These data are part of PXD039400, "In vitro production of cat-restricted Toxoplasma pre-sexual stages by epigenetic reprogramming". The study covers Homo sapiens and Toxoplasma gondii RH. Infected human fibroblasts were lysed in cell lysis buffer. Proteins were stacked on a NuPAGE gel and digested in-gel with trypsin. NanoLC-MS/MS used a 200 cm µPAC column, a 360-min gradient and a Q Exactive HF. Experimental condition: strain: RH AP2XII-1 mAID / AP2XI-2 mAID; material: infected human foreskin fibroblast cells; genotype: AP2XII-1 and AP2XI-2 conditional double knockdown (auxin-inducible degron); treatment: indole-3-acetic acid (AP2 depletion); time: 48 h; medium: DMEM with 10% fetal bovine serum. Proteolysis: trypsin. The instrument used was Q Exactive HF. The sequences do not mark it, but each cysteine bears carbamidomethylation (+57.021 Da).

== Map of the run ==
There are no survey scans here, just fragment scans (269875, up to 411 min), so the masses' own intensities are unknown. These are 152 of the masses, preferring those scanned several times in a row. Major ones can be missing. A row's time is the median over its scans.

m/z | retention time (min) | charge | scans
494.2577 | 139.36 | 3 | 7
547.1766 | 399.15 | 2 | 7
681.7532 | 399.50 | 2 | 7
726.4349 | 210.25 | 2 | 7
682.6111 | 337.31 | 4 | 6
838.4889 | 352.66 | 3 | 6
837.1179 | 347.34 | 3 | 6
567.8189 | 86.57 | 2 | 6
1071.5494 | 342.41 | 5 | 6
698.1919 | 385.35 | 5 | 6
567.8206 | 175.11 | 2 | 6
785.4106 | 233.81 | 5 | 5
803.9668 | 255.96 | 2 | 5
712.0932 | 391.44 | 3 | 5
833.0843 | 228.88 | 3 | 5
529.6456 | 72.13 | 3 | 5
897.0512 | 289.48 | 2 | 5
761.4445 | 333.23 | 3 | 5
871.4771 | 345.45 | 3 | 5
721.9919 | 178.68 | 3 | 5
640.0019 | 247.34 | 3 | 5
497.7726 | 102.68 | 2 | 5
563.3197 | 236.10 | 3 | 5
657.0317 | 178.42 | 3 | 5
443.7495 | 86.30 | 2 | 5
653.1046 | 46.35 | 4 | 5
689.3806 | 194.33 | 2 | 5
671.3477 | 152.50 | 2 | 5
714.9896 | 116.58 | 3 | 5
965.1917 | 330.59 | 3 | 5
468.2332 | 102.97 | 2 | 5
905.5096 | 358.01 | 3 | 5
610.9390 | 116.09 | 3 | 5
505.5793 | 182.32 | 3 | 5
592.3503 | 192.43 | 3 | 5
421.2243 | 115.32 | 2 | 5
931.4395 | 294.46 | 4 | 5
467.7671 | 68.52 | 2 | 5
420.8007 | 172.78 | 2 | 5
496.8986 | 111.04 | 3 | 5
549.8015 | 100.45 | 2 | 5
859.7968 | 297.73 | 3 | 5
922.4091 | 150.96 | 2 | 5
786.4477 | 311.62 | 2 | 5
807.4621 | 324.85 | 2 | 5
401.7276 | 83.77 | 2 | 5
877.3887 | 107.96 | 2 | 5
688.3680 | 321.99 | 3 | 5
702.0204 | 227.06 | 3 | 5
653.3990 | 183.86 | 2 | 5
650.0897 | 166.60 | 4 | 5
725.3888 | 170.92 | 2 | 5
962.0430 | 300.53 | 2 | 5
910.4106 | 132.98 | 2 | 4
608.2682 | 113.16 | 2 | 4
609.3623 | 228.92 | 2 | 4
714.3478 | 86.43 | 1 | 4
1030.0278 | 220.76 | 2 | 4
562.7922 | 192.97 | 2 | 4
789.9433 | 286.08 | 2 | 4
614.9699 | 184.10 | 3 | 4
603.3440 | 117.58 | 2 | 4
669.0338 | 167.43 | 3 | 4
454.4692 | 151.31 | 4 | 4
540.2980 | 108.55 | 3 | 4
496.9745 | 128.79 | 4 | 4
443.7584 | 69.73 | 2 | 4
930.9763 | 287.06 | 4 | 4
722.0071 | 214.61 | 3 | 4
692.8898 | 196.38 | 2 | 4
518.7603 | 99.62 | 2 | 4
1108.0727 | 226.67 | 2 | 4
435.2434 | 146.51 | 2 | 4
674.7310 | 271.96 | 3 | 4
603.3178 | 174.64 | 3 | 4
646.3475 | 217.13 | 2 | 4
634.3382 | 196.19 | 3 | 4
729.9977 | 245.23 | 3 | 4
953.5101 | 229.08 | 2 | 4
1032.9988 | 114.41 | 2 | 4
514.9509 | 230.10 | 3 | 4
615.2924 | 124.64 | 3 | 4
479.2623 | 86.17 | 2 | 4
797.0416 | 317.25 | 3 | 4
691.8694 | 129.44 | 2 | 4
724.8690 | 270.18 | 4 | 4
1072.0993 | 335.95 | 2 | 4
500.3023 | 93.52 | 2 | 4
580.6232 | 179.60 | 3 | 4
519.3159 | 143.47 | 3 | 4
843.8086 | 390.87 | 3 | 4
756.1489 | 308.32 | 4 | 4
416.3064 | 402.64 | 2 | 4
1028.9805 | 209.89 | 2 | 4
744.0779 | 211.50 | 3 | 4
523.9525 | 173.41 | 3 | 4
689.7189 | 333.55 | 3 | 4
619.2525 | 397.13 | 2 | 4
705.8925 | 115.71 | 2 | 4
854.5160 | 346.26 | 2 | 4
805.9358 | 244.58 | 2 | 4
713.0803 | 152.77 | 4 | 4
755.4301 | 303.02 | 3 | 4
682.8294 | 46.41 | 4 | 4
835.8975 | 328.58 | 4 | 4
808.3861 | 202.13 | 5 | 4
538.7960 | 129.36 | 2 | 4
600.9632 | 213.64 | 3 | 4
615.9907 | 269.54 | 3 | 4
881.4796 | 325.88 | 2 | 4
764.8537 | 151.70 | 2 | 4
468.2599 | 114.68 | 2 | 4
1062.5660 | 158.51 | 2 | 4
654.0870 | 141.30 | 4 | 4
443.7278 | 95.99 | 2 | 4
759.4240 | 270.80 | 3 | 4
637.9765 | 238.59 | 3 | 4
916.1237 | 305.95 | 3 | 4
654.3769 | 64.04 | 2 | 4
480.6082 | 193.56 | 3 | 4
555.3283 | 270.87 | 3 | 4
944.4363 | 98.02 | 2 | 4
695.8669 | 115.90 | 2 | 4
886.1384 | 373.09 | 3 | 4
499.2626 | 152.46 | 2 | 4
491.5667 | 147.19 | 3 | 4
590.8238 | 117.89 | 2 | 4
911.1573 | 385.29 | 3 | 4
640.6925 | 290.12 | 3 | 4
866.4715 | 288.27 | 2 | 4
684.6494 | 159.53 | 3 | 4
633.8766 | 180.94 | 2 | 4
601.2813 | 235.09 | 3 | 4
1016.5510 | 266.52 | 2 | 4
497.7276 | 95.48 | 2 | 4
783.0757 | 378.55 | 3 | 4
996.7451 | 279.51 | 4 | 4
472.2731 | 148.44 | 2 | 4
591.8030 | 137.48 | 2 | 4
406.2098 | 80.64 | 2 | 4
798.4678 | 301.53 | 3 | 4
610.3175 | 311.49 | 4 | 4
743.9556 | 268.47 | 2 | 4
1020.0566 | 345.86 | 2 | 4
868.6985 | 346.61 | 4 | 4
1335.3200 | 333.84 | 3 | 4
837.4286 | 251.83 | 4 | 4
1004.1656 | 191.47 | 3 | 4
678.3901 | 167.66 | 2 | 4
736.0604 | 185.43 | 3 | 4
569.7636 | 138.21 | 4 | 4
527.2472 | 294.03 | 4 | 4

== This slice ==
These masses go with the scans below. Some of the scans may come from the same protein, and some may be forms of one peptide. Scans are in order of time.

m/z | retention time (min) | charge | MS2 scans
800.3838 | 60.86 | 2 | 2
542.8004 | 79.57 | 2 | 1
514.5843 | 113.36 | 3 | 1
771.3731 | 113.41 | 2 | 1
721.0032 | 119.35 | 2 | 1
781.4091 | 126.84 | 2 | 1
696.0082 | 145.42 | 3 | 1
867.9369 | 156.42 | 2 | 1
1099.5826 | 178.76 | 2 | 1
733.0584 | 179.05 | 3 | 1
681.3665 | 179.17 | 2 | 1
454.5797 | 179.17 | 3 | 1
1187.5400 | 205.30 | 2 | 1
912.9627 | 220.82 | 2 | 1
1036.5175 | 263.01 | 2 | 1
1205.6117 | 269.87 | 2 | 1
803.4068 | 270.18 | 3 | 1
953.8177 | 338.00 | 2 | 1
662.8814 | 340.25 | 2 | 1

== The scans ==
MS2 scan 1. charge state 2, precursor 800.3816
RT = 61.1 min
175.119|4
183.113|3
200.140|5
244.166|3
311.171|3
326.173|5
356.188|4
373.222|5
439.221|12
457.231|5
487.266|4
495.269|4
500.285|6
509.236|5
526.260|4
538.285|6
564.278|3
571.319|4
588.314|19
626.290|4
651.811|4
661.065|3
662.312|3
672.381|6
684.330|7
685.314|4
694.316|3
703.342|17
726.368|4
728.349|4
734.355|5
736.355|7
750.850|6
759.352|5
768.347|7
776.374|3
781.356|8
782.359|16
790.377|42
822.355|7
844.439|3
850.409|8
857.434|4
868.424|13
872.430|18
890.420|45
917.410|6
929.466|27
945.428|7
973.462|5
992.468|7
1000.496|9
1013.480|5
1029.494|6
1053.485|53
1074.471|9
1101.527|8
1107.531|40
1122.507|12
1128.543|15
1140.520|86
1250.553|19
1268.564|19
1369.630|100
Interpretation: no confident match

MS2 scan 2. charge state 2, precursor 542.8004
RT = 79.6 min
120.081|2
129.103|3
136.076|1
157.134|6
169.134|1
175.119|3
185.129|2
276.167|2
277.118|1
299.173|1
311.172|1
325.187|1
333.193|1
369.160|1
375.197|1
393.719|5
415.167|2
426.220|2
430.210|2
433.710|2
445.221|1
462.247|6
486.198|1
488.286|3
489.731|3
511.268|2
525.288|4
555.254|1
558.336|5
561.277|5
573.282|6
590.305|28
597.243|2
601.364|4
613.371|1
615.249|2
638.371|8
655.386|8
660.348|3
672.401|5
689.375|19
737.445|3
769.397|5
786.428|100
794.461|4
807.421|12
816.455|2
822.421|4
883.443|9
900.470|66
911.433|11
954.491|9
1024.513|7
Interpretation: AINPVQWTR
Posterior probability: 99%
Alternatives: none in contention
Assignments: 157.134: a2 | 175.119: y1 | 185.129: b2 | 276.167: y2 | 299.173: b3 | 311.172: int(NPV) | 325.187: int(INP) | 393.719: y6^2 | 445.221: y3-NH3 | 462.247: y3 | 511.268: int(PVQW) | 573.282: y4-NH3 | 590.305: y4 | 689.375: y5 | 769.397: y6-NH3 | 786.428: y6 | 883.443: y7-NH3 | 900.470: y7

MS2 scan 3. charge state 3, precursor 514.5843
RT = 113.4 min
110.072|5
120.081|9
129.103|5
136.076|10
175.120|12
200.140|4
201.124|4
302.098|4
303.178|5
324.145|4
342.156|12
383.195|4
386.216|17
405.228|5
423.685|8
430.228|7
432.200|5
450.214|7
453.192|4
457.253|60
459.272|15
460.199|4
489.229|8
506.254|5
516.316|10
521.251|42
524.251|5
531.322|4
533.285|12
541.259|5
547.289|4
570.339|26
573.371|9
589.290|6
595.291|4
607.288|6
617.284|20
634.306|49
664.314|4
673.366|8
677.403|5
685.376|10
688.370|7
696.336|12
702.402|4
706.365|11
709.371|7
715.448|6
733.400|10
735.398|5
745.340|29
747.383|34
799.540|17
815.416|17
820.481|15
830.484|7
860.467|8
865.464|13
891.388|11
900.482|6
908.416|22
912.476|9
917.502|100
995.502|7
Interpretation: GFHFQQYIAM(+15.99)AGR
Posterior probability: 99%
Alternatives: none in contention
Assignments: 110.072: imm. H | 120.081: imm. F | 136.076: imm. Y | 175.120: y1 | 303.178: y3 | 324.145: b3-H2O | 342.156: b3 | 386.216: y4-CH4SO | 450.214: y4 | 457.253: y5-CH4SO | 489.229: b4 | 521.251: y5 | 570.339: y6-CH4SO | 589.290: a5 | 617.284: b5 | 733.400: y7-CH4SO | 745.340: b6 | 891.388: b7-NH3 | 908.416: b7

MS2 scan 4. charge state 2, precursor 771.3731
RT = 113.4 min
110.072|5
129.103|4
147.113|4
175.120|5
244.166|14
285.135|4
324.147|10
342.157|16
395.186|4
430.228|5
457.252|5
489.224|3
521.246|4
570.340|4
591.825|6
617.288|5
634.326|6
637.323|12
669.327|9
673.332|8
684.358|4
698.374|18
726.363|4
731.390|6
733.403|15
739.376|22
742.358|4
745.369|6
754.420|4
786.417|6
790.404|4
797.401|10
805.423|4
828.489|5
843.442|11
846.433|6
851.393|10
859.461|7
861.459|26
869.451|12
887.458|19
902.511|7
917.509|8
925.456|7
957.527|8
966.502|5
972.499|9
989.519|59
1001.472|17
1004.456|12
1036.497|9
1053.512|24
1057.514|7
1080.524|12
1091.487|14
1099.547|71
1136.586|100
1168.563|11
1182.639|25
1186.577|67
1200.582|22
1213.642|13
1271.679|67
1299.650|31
Same neutral mass as scan 3, at another charge and at about the same time. Recurring here: scan 3's b3, b4, b5, y1 and y5.
Interpretation: GFHFQQYIAM(+15.99)AGR
Posterior probability: 99%
Alternatives: none in contention
Assignments: 110.072: imm. H | 175.120: y1 | 324.147: b3-H2O | 342.157: b3 | 457.252: y5-CH4SO | 489.224: b4 | 521.246: y5 | 570.340: y6-CH4SO | 617.288: b5 | 634.326: y6 | 637.323: y11-CH4SO^2 | 669.327: y11^2 | 733.403: y7-CH4SO | 797.401: y7 | 861.459: y8-CH4SO | 925.456: y8 | 989.519: y9-CH4SO | 1004.456: b8-NH3 | 1036.497: y9-NH3 | 1053.512: y9 | 1136.586: y10-CH4SO | 1200.582: y10

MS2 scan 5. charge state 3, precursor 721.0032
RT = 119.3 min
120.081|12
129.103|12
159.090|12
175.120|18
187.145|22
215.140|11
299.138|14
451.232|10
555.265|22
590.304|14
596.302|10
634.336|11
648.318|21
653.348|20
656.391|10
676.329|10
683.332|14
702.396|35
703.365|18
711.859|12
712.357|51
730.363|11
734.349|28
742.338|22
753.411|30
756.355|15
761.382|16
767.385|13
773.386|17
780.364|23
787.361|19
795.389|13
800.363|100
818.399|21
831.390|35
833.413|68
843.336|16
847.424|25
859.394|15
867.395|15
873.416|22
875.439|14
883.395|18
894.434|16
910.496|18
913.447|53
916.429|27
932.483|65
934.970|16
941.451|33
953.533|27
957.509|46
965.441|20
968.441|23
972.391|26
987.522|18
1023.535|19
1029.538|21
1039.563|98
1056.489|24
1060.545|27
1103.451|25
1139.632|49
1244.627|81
Interpretation: TIVQADKDGDGM(+15.99)ISFDEFR selected as M+1
Posterior probability: 60%
Alternatives: none in contention
Assignments: 120.081: imm. F | 175.120: y1 | 187.145: a2 | 215.140: b2 | 451.232: y3 | 800.363: y6 | 913.447: y7

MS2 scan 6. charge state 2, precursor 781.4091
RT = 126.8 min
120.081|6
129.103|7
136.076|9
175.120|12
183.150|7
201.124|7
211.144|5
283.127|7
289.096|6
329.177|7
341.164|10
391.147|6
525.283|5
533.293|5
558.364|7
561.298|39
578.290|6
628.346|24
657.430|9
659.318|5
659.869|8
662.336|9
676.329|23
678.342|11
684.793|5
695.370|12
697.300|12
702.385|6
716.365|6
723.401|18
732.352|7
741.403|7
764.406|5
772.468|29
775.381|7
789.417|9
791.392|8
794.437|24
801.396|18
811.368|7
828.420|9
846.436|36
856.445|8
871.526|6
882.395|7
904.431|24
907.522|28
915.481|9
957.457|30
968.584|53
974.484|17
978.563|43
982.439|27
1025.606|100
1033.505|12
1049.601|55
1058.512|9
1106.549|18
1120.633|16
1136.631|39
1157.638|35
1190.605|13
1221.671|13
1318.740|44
Interpretation: FTCQGPVDVNILAK
Posterior probability: 90%
Alternatives: none in contention
Assignments: 120.081: imm. F | 129.103: y1-H2O | 201.124: y2-NH3 | 391.147: b3-H2O | 558.364: y5 | 657.430: y6 | 772.468: y7 | 871.526: y8 | 968.584: y9 | 1025.606: y10 | 1136.631: y11-NH3

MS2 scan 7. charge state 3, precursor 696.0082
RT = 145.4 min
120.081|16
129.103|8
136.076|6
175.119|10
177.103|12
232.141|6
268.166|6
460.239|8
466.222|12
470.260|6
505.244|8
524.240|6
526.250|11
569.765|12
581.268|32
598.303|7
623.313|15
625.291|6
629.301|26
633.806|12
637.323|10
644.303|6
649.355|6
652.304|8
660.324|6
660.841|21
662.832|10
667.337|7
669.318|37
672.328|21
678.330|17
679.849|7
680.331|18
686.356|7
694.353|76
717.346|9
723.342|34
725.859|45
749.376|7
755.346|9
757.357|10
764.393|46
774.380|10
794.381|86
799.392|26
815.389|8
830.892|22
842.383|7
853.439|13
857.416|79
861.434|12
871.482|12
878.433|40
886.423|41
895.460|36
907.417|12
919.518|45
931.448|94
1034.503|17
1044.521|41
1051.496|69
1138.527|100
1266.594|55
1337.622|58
Interpretation: LSPQEQMDLLHAANFSER
Posterior probability: 90%
Alternatives: none in contention
Assignments: 120.081: imm. F | 175.119: y1 | 466.222: y8^2 | 629.301: y16^3 | 652.304: y5 | 723.342: y6 | 757.357: y13-H2O^2 | 794.381: y7 | 830.892: y14^2 | 931.448: y8 | 1044.521: y9

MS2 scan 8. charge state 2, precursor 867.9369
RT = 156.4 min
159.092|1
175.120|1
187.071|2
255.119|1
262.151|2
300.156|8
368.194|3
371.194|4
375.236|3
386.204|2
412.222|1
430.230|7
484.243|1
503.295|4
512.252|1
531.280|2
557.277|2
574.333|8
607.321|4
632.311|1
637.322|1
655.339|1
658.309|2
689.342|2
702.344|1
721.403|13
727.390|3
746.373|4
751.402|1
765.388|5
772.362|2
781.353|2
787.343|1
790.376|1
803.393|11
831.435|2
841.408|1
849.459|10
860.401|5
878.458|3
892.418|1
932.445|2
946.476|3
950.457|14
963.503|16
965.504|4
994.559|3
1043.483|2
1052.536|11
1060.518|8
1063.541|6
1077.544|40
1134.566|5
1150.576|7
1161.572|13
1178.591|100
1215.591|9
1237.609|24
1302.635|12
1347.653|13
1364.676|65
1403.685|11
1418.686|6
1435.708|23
Interpretation: DALAWTNNQFAQISR
Posterior probability: 99%
Alternatives: none in contention
Assignments: 159.092: imm. W | 175.120: y1 | 187.071: b2 | 262.151: y2 | 300.156: b3 | 371.194: b4 | 375.236: y3 | 503.295: y4 | 557.277: b5 | 574.333: y5 | 721.403: y6 | 772.362: b7 | 849.459: y7 | 946.476: y8-NH3 | 963.503: y8 | 1060.518: y9-NH3 | 1077.544: y9 | 1161.572: y10-NH3 | 1178.591: y10 | 1347.653: y11-NH3 | 1364.676: y11 | 1418.686: y12-NH3 | 1435.708: y12
Probably co-isolated: M(+15.99)DATSYSSIASEFGVR, charge 2, m/z 868.90; its peaks: 607.321: y5 | 765.388: y7 | 965.504: y9 | 1052.536: y10 | 1302.635: y12 | 1403.685: y13

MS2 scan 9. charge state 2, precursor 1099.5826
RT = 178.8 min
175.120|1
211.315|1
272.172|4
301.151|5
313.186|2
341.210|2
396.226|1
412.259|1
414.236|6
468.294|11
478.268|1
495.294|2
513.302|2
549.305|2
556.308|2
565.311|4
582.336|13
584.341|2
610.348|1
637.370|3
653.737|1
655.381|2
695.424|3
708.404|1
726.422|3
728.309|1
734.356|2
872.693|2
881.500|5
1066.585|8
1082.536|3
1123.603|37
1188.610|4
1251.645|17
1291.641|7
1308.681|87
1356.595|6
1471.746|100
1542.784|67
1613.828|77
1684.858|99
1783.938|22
Interpretation: TAQLVAAAYGQGGQWLNPVPR selected as M+1
Posterior probability: 99%
Alternatives: none in contention
Assignments: 175.120: y1 | 272.172: y2 | 301.151: b3 | 313.186: int(AQL) | 396.226: b4-H2O | 412.259: int(AQLV) | 414.236: b4 | 468.294: y4 | 495.294: b5-H2O | 513.302: b5 | 565.311: y5-NH3 | 582.336: y5 | 584.341: b6 | 637.370: b7-H2O | 655.381: b7 | 695.424: y6 | 708.404: b8-H2O | 726.422: b8 | 881.500: y7 | 1066.585: y9 | 1123.603: y10 | 1188.610: b13 | 1308.681: y12 | 1471.746: y13 | 1542.784: y14 | 1613.828: y15 | 1684.858: y16 | 1783.938: y17

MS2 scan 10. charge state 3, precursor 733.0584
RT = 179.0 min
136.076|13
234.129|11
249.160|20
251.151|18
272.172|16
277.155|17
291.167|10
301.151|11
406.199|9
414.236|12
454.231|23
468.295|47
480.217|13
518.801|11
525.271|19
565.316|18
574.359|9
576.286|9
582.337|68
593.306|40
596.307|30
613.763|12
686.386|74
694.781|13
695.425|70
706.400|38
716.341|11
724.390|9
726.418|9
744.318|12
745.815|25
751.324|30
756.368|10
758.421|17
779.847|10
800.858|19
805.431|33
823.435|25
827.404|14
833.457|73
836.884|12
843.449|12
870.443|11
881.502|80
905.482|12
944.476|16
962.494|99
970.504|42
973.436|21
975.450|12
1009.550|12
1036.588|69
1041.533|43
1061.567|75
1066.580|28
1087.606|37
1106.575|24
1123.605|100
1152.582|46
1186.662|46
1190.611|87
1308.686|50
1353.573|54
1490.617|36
Interpretation: TAQLVAAAYGQGGQWLNPVPR
Posterior probability: 99%
Alternatives: none in contention
Assignments: 136.076: imm. Y | 272.172: y2 | 301.151: b3 | 414.236: b4 | 468.295: y4 | 565.316: y5-NH3 | 582.337: y5 | 695.425: y6 | 726.418: b8 | 881.502: y7 | 1066.580: y9 | 1106.575: y10-NH3 | 1123.605: y10 | 1308.686: y12
Probably co-isolated: LYEVEFPALTER, charge 2, m/z 733.88; its peaks: 277.155: b2 | 406.199: b3 | 686.386: y6 | 833.457: y7 | 962.494: y8 | 1061.567: y9 | 1190.611: y10

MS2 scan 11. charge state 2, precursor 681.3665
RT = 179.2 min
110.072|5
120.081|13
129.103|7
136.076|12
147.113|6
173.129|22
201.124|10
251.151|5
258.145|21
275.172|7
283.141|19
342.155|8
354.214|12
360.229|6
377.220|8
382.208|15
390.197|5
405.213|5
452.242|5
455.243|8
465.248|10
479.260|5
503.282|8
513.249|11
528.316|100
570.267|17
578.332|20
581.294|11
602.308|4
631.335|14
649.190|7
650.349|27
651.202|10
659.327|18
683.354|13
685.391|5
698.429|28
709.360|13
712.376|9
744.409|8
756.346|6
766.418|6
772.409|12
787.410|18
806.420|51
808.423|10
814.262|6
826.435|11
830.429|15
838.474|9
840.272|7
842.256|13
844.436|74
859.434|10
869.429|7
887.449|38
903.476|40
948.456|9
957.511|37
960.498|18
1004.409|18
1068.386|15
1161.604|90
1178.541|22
Interpretation: SIGFIGHFLDQK
Posterior probability: 99%
Alternatives: none in contention
Assignments: 110.072: imm. H | 120.081: imm. F | 129.103: y1-H2O | 147.113: y1 | 173.129: a2 | 201.124: b2 | 258.145: b3 | 275.172: y2 | 342.155: int(GHF) | 377.220: a4 | 390.197: y3 | 405.213: b4 | 455.243: int(FIGH) | 479.260: y8^2 | 503.282: y4 | 650.349: y5 | 712.376: b7 | 787.410: y6 | 844.436: y7 | 859.434: b8 | 957.511: y8 | 1161.604: y10

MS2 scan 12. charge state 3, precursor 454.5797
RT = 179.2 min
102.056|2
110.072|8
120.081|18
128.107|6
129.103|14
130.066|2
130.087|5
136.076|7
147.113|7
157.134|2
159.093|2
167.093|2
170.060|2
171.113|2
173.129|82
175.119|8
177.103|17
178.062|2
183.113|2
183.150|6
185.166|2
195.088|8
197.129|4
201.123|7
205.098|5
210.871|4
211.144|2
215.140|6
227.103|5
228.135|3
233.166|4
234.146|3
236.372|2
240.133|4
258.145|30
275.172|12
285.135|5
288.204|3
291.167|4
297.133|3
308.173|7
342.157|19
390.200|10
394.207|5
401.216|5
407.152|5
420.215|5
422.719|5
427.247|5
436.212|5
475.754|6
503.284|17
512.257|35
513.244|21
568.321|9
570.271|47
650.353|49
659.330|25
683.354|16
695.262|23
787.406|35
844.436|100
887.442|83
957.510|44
Same neutral mass as scan 11, in a different charge state and at about the same time. Shared peaks include that scan's y1, y2, y3, y4, y5, y6, y7 and y8.
Interpretation: SIGFIGHFLDQK
Posterior probability: 99%
Alternatives: none in contention
Assignments: 110.072: imm. H | 120.081: imm. F | 129.103: y1-H2O | 130.087: y1-NH3 | 147.113: y1 | 167.093: int(GH-CO) | 171.113: int(IG) | 173.129: a2 | 177.103: int(GF-CO) | 183.113: b2-H2O | 195.088: int(GH) | 201.123: b2 | 205.098: int(GF) | 240.133: b3-H2O | 258.145: b3 | 275.172: y2 | 285.135: int(HF) | 308.173: int(IGH) | 342.157: int(GHF) | 390.200: y3 | 394.207: y6^2 | 422.719: y7^2 | 503.284: y4 | 513.244: int(HFLD) | 650.353: y5 | 787.406: y6 | 844.436: y7 | 957.510: y8

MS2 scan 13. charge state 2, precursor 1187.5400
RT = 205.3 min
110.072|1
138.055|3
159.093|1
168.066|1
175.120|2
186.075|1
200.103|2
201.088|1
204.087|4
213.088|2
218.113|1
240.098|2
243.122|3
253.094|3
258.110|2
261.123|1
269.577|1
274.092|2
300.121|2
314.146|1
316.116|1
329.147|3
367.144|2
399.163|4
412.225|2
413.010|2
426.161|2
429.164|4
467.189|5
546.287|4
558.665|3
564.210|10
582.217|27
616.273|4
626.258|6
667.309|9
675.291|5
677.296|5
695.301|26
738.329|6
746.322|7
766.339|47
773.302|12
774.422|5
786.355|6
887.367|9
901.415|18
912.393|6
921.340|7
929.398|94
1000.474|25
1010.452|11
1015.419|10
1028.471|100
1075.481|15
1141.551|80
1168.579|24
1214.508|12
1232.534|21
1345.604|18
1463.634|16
Interpretation: HDVDDIAYVLPDWSSAENQQA selected as M+1
Posterior probability: 90%
Alternatives: none in contention
Assignments: 110.072: imm. H | 159.093: imm. W | 200.103: y2-H2O | 201.088: y2-NH3 | 213.088: int(PD) | 218.113: y2 | 253.094: b2 | 329.147: y3-NH3 | 467.189: b4 | 564.210: b5-H2O | 582.217: b5 | 667.309: a6 | 677.296: b6-H2O | 695.301: b6 | 766.339: b7 | 929.398: b8 | 1000.474: a9 | 1010.452: b9-H2O | 1028.471: b9 | 1141.551: b10 | 1214.508: y11-H2O | 1345.604: y12

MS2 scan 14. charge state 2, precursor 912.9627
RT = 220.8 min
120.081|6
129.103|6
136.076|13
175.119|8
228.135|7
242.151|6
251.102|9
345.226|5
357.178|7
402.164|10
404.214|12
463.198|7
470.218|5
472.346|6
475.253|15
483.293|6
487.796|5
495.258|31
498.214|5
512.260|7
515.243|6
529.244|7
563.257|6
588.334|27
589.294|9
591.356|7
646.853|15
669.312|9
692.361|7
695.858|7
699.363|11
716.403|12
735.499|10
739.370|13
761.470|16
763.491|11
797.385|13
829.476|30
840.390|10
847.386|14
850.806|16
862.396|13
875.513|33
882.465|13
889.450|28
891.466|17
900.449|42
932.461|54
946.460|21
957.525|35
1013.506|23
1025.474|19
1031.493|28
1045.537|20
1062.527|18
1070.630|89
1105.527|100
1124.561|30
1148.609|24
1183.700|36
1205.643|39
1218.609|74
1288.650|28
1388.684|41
Interpretation: DYINNGCINGLFVLGR
Posterior probability: 90%
Alternatives: none in contention
Assignments: 120.081: imm. F | 136.076: imm. Y | 175.119: y1 | 251.102: a2 | 345.226: y3 | 761.470: y7 | 875.513: y8 | 1205.643: y11
Probably co-isolated: SANELQLLQLQLAGAEK, charge 2, m/z 913.51; its peaks: 402.164: b4 | 404.214: y4 | 475.253: y5 | 588.334: y6 | 829.476: y8 | 1070.630: y10

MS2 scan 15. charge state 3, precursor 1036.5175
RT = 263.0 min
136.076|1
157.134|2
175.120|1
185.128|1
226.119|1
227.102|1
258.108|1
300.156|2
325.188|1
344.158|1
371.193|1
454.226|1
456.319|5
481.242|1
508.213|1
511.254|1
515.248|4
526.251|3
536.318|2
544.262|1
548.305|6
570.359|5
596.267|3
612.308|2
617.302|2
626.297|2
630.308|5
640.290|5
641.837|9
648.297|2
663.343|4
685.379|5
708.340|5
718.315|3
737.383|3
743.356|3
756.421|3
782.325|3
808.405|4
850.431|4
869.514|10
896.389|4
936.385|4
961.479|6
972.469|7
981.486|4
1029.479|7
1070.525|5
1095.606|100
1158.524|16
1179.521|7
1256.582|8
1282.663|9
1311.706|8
Interpretation: ALDTNQNGELDTHELFDVPELADNPLVK
Posterior probability: 90%
Alternatives: none in contention
Assignments: 157.134: a2 | 185.128: b2 | 227.102: int(PE) | 300.156: b3 | 325.188: int(NPL) | 344.158: int(TNQ) | 456.319: y4 | 481.242: int(THEL) | 515.248: b5 | 526.251: int(PELAD) | 548.305: y10^2 | 570.359: y5 | 640.290: int(PELADN) | 685.379: y6 | 756.421: y7 | 869.514: y8 | 1095.606: y10

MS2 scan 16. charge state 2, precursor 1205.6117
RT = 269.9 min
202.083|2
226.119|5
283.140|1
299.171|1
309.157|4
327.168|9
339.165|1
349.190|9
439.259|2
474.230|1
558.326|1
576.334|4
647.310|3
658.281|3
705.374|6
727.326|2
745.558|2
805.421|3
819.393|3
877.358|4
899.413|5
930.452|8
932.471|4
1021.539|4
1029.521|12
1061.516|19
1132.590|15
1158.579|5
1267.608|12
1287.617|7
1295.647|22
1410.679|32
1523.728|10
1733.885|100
Interpretation: SNFPQTPLIDYAEQVEQVTTK selected as M+2
Posterior probability: 90%
Alternatives: none in contention
Assignments: 202.083: b2 | 226.119: int(PQ) | 309.157: int(PQT-H2O) | 327.168: int(PQT) | 558.326: y5-H2O | 576.334: y5 | 658.281: b6-NH3 | 705.374: y6 | 1021.539: y18-H2O^2 | 1132.590: y10 | 1295.647: y11 | 1410.679: y12 | 1733.885: y15

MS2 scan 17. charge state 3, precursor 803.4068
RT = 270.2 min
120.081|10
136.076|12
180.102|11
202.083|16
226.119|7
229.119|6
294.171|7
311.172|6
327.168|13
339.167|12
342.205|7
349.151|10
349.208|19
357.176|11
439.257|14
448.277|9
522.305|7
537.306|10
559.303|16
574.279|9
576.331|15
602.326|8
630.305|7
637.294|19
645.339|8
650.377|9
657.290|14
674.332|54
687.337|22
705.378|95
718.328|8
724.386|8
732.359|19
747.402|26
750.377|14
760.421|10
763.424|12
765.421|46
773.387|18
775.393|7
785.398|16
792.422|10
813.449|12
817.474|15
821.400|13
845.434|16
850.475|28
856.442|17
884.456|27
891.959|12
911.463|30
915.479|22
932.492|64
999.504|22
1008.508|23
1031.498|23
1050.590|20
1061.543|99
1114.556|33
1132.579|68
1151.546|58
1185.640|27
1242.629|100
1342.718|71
Interpretation: SNFPQTPLIDYAEQVEQVTTK
Posterior probability: 90%
Alternatives: none in contention
Assignments: 120.081: imm. F | 136.076: imm. Y | 202.083: b2 | 327.168: int(PQT) | 339.167: int(EQV-H2O) | 342.205: int(LID) | 349.151: b3 | 349.208: y3 | 357.176: int(EQV) | 439.257: int(PLID) | 448.277: y4 | 537.306: int(PQTPL) | 559.303: y5-NH3 | 576.331: y5 | 657.290: b6-H2O | 705.378: y6 | 915.479: y8-NH3 | 932.492: y8 | 1061.543: y9 | 1132.579: y10

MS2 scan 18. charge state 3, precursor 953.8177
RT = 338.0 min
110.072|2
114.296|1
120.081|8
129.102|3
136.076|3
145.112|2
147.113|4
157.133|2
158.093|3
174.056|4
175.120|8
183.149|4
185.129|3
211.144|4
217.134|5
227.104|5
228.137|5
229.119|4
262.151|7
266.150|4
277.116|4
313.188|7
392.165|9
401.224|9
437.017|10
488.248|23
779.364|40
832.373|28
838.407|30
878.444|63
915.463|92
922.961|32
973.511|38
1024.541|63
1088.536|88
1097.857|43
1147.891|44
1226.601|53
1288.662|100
Interpretation: none found

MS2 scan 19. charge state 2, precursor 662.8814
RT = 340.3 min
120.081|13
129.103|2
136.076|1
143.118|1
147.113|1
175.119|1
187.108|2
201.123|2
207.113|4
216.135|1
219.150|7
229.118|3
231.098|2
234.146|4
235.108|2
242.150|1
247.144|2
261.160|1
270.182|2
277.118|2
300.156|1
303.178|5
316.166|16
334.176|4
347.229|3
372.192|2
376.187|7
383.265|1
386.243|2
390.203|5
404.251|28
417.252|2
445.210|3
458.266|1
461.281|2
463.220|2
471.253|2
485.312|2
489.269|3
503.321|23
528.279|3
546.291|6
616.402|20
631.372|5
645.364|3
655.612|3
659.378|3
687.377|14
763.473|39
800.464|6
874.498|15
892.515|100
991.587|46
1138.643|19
Interpretation: VSFVEFLVGLSK
Posterior probability: 99%
Alternatives: none in contention
Assignments: 120.081: imm. F | 129.103: y1-H2O | 147.113: y1 | 187.108: b2 | 201.123: int(LS) | 207.113: int(SF-CO) | 216.135: y2-H2O | 219.150: int(FV-CO) | 229.118: int(VE) | 234.146: y2 | 235.108: int(SF) | 247.144: int(FV) | 261.160: int(FL) | 270.182: int(LVG) | 277.118: int(EF) | 316.166: b3-H2O | 334.176: b3 | 347.229: y3 | 372.192: int(EFL-H2O) | 376.187: int(FVE) | 383.265: int(LVGL) | 386.243: y4-H2O | 390.203: int(EFL) | 404.251: y4 | 417.252: int(FLVG) | 463.220: int(SFVE) | 485.312: y5-H2O | 489.269: int(VEFL) | 503.321: y5 | 616.402: y6 | 763.473: y7 | 874.498: y8-H2O | 892.515: y8 | 991.587: y9 | 1138.643: y10

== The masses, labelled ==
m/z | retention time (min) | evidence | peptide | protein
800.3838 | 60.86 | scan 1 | not assigned | -
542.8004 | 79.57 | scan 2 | AINPVQWTR | Uncharacterized protein (B9QN06)
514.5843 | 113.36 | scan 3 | GFHFQQYIAM(+15.99)AGR | Uncharacterized protein (B9QN06)
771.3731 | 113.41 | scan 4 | GFHFQQYIAM(+15.99)AGR | Uncharacterized protein (B9QN06)
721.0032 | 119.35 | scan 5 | TIVQADKDGDGM(+15.99)ISFDEFR selected as M+1 (uncertain) | Protein phosphatase 2B regulatory subunit (A0A0F7UWK0), if the peptide is right
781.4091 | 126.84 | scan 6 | FTCQGPVDVNILAK | SLIT2
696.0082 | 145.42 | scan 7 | LSPQEQMDLLHAANFSER | Protein phosphatase 2B regulatory subunit (A0A0F7UWK0)
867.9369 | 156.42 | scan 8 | DALAWTNNQFAQISR | Uncharacterized protein (B9QN06)
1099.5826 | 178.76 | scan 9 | TAQLVAAAYGQGGQWLNPVPR selected as M+1 | Uncharacterized protein (B9QN06)
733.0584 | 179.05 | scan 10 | TAQLVAAAYGQGGQWLNPVPR | Uncharacterized protein (B9QN06)
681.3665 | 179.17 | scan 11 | SIGFIGHFLDQK | ATP citrate synthase (A0A7J6K1M0)
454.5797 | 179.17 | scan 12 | SIGFIGHFLDQK | ATP citrate synthase (A0A7J6K1M0)
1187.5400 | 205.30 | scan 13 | HDVDDIAYVLPDWSSAENQQA selected as M+1 | ATP citrate synthase (A0A7J6K1M0)
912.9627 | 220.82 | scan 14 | DYINNGCINGLFVLGR | ATP citrate synthase (A0A7J6K1M0)
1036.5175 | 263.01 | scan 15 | ALDTNQNGELDTHELFDVPELADNPLVK | Protein phosphatase 2B regulatory subunit (A0A0F7UWK0)
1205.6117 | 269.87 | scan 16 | SNFPQTPLIDYAEQVEQVTTK selected as M+2 | ATP citrate synthase (A0A7J6K1M0)
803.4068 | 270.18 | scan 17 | SNFPQTPLIDYAEQVEQVTTK | ATP citrate synthase (A0A7J6K1M0)
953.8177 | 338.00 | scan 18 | not assigned | -
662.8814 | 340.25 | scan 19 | VSFVEFLVGLSK | Protein phosphatase 2B regulatory subunit (A0A0F7UWK0)

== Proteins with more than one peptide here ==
- Scans 2, 3, 4, 8, 9 and 10: 4 peptides of Uncharacterized protein (BN1205_030190, B9QN06, Toxoplasma gondii). These scans cover residues 2-23, 39-53 and 91-111 of its 111 residues.
- Scans 7, 15 and 19: 3 peptides of Protein phosphatase 2B regulatory subunit (BN1205_034400, A0A0F7UWK0, Toxoplasma gondii). These scans cover residues 8-25, 36-63 and 77-88 of its 177 residues. Scan 5 may belong here too.
- Scans 11, 12, 13, 14, 16 and 17: 4 peptides of ATP citrate synthase (TGRH88_043620, A0A7J6K1M0, Toxoplasma gondii). These scans cover residues 1171-1191, 1225-1252 and 1261-1281 of its 1281 residues.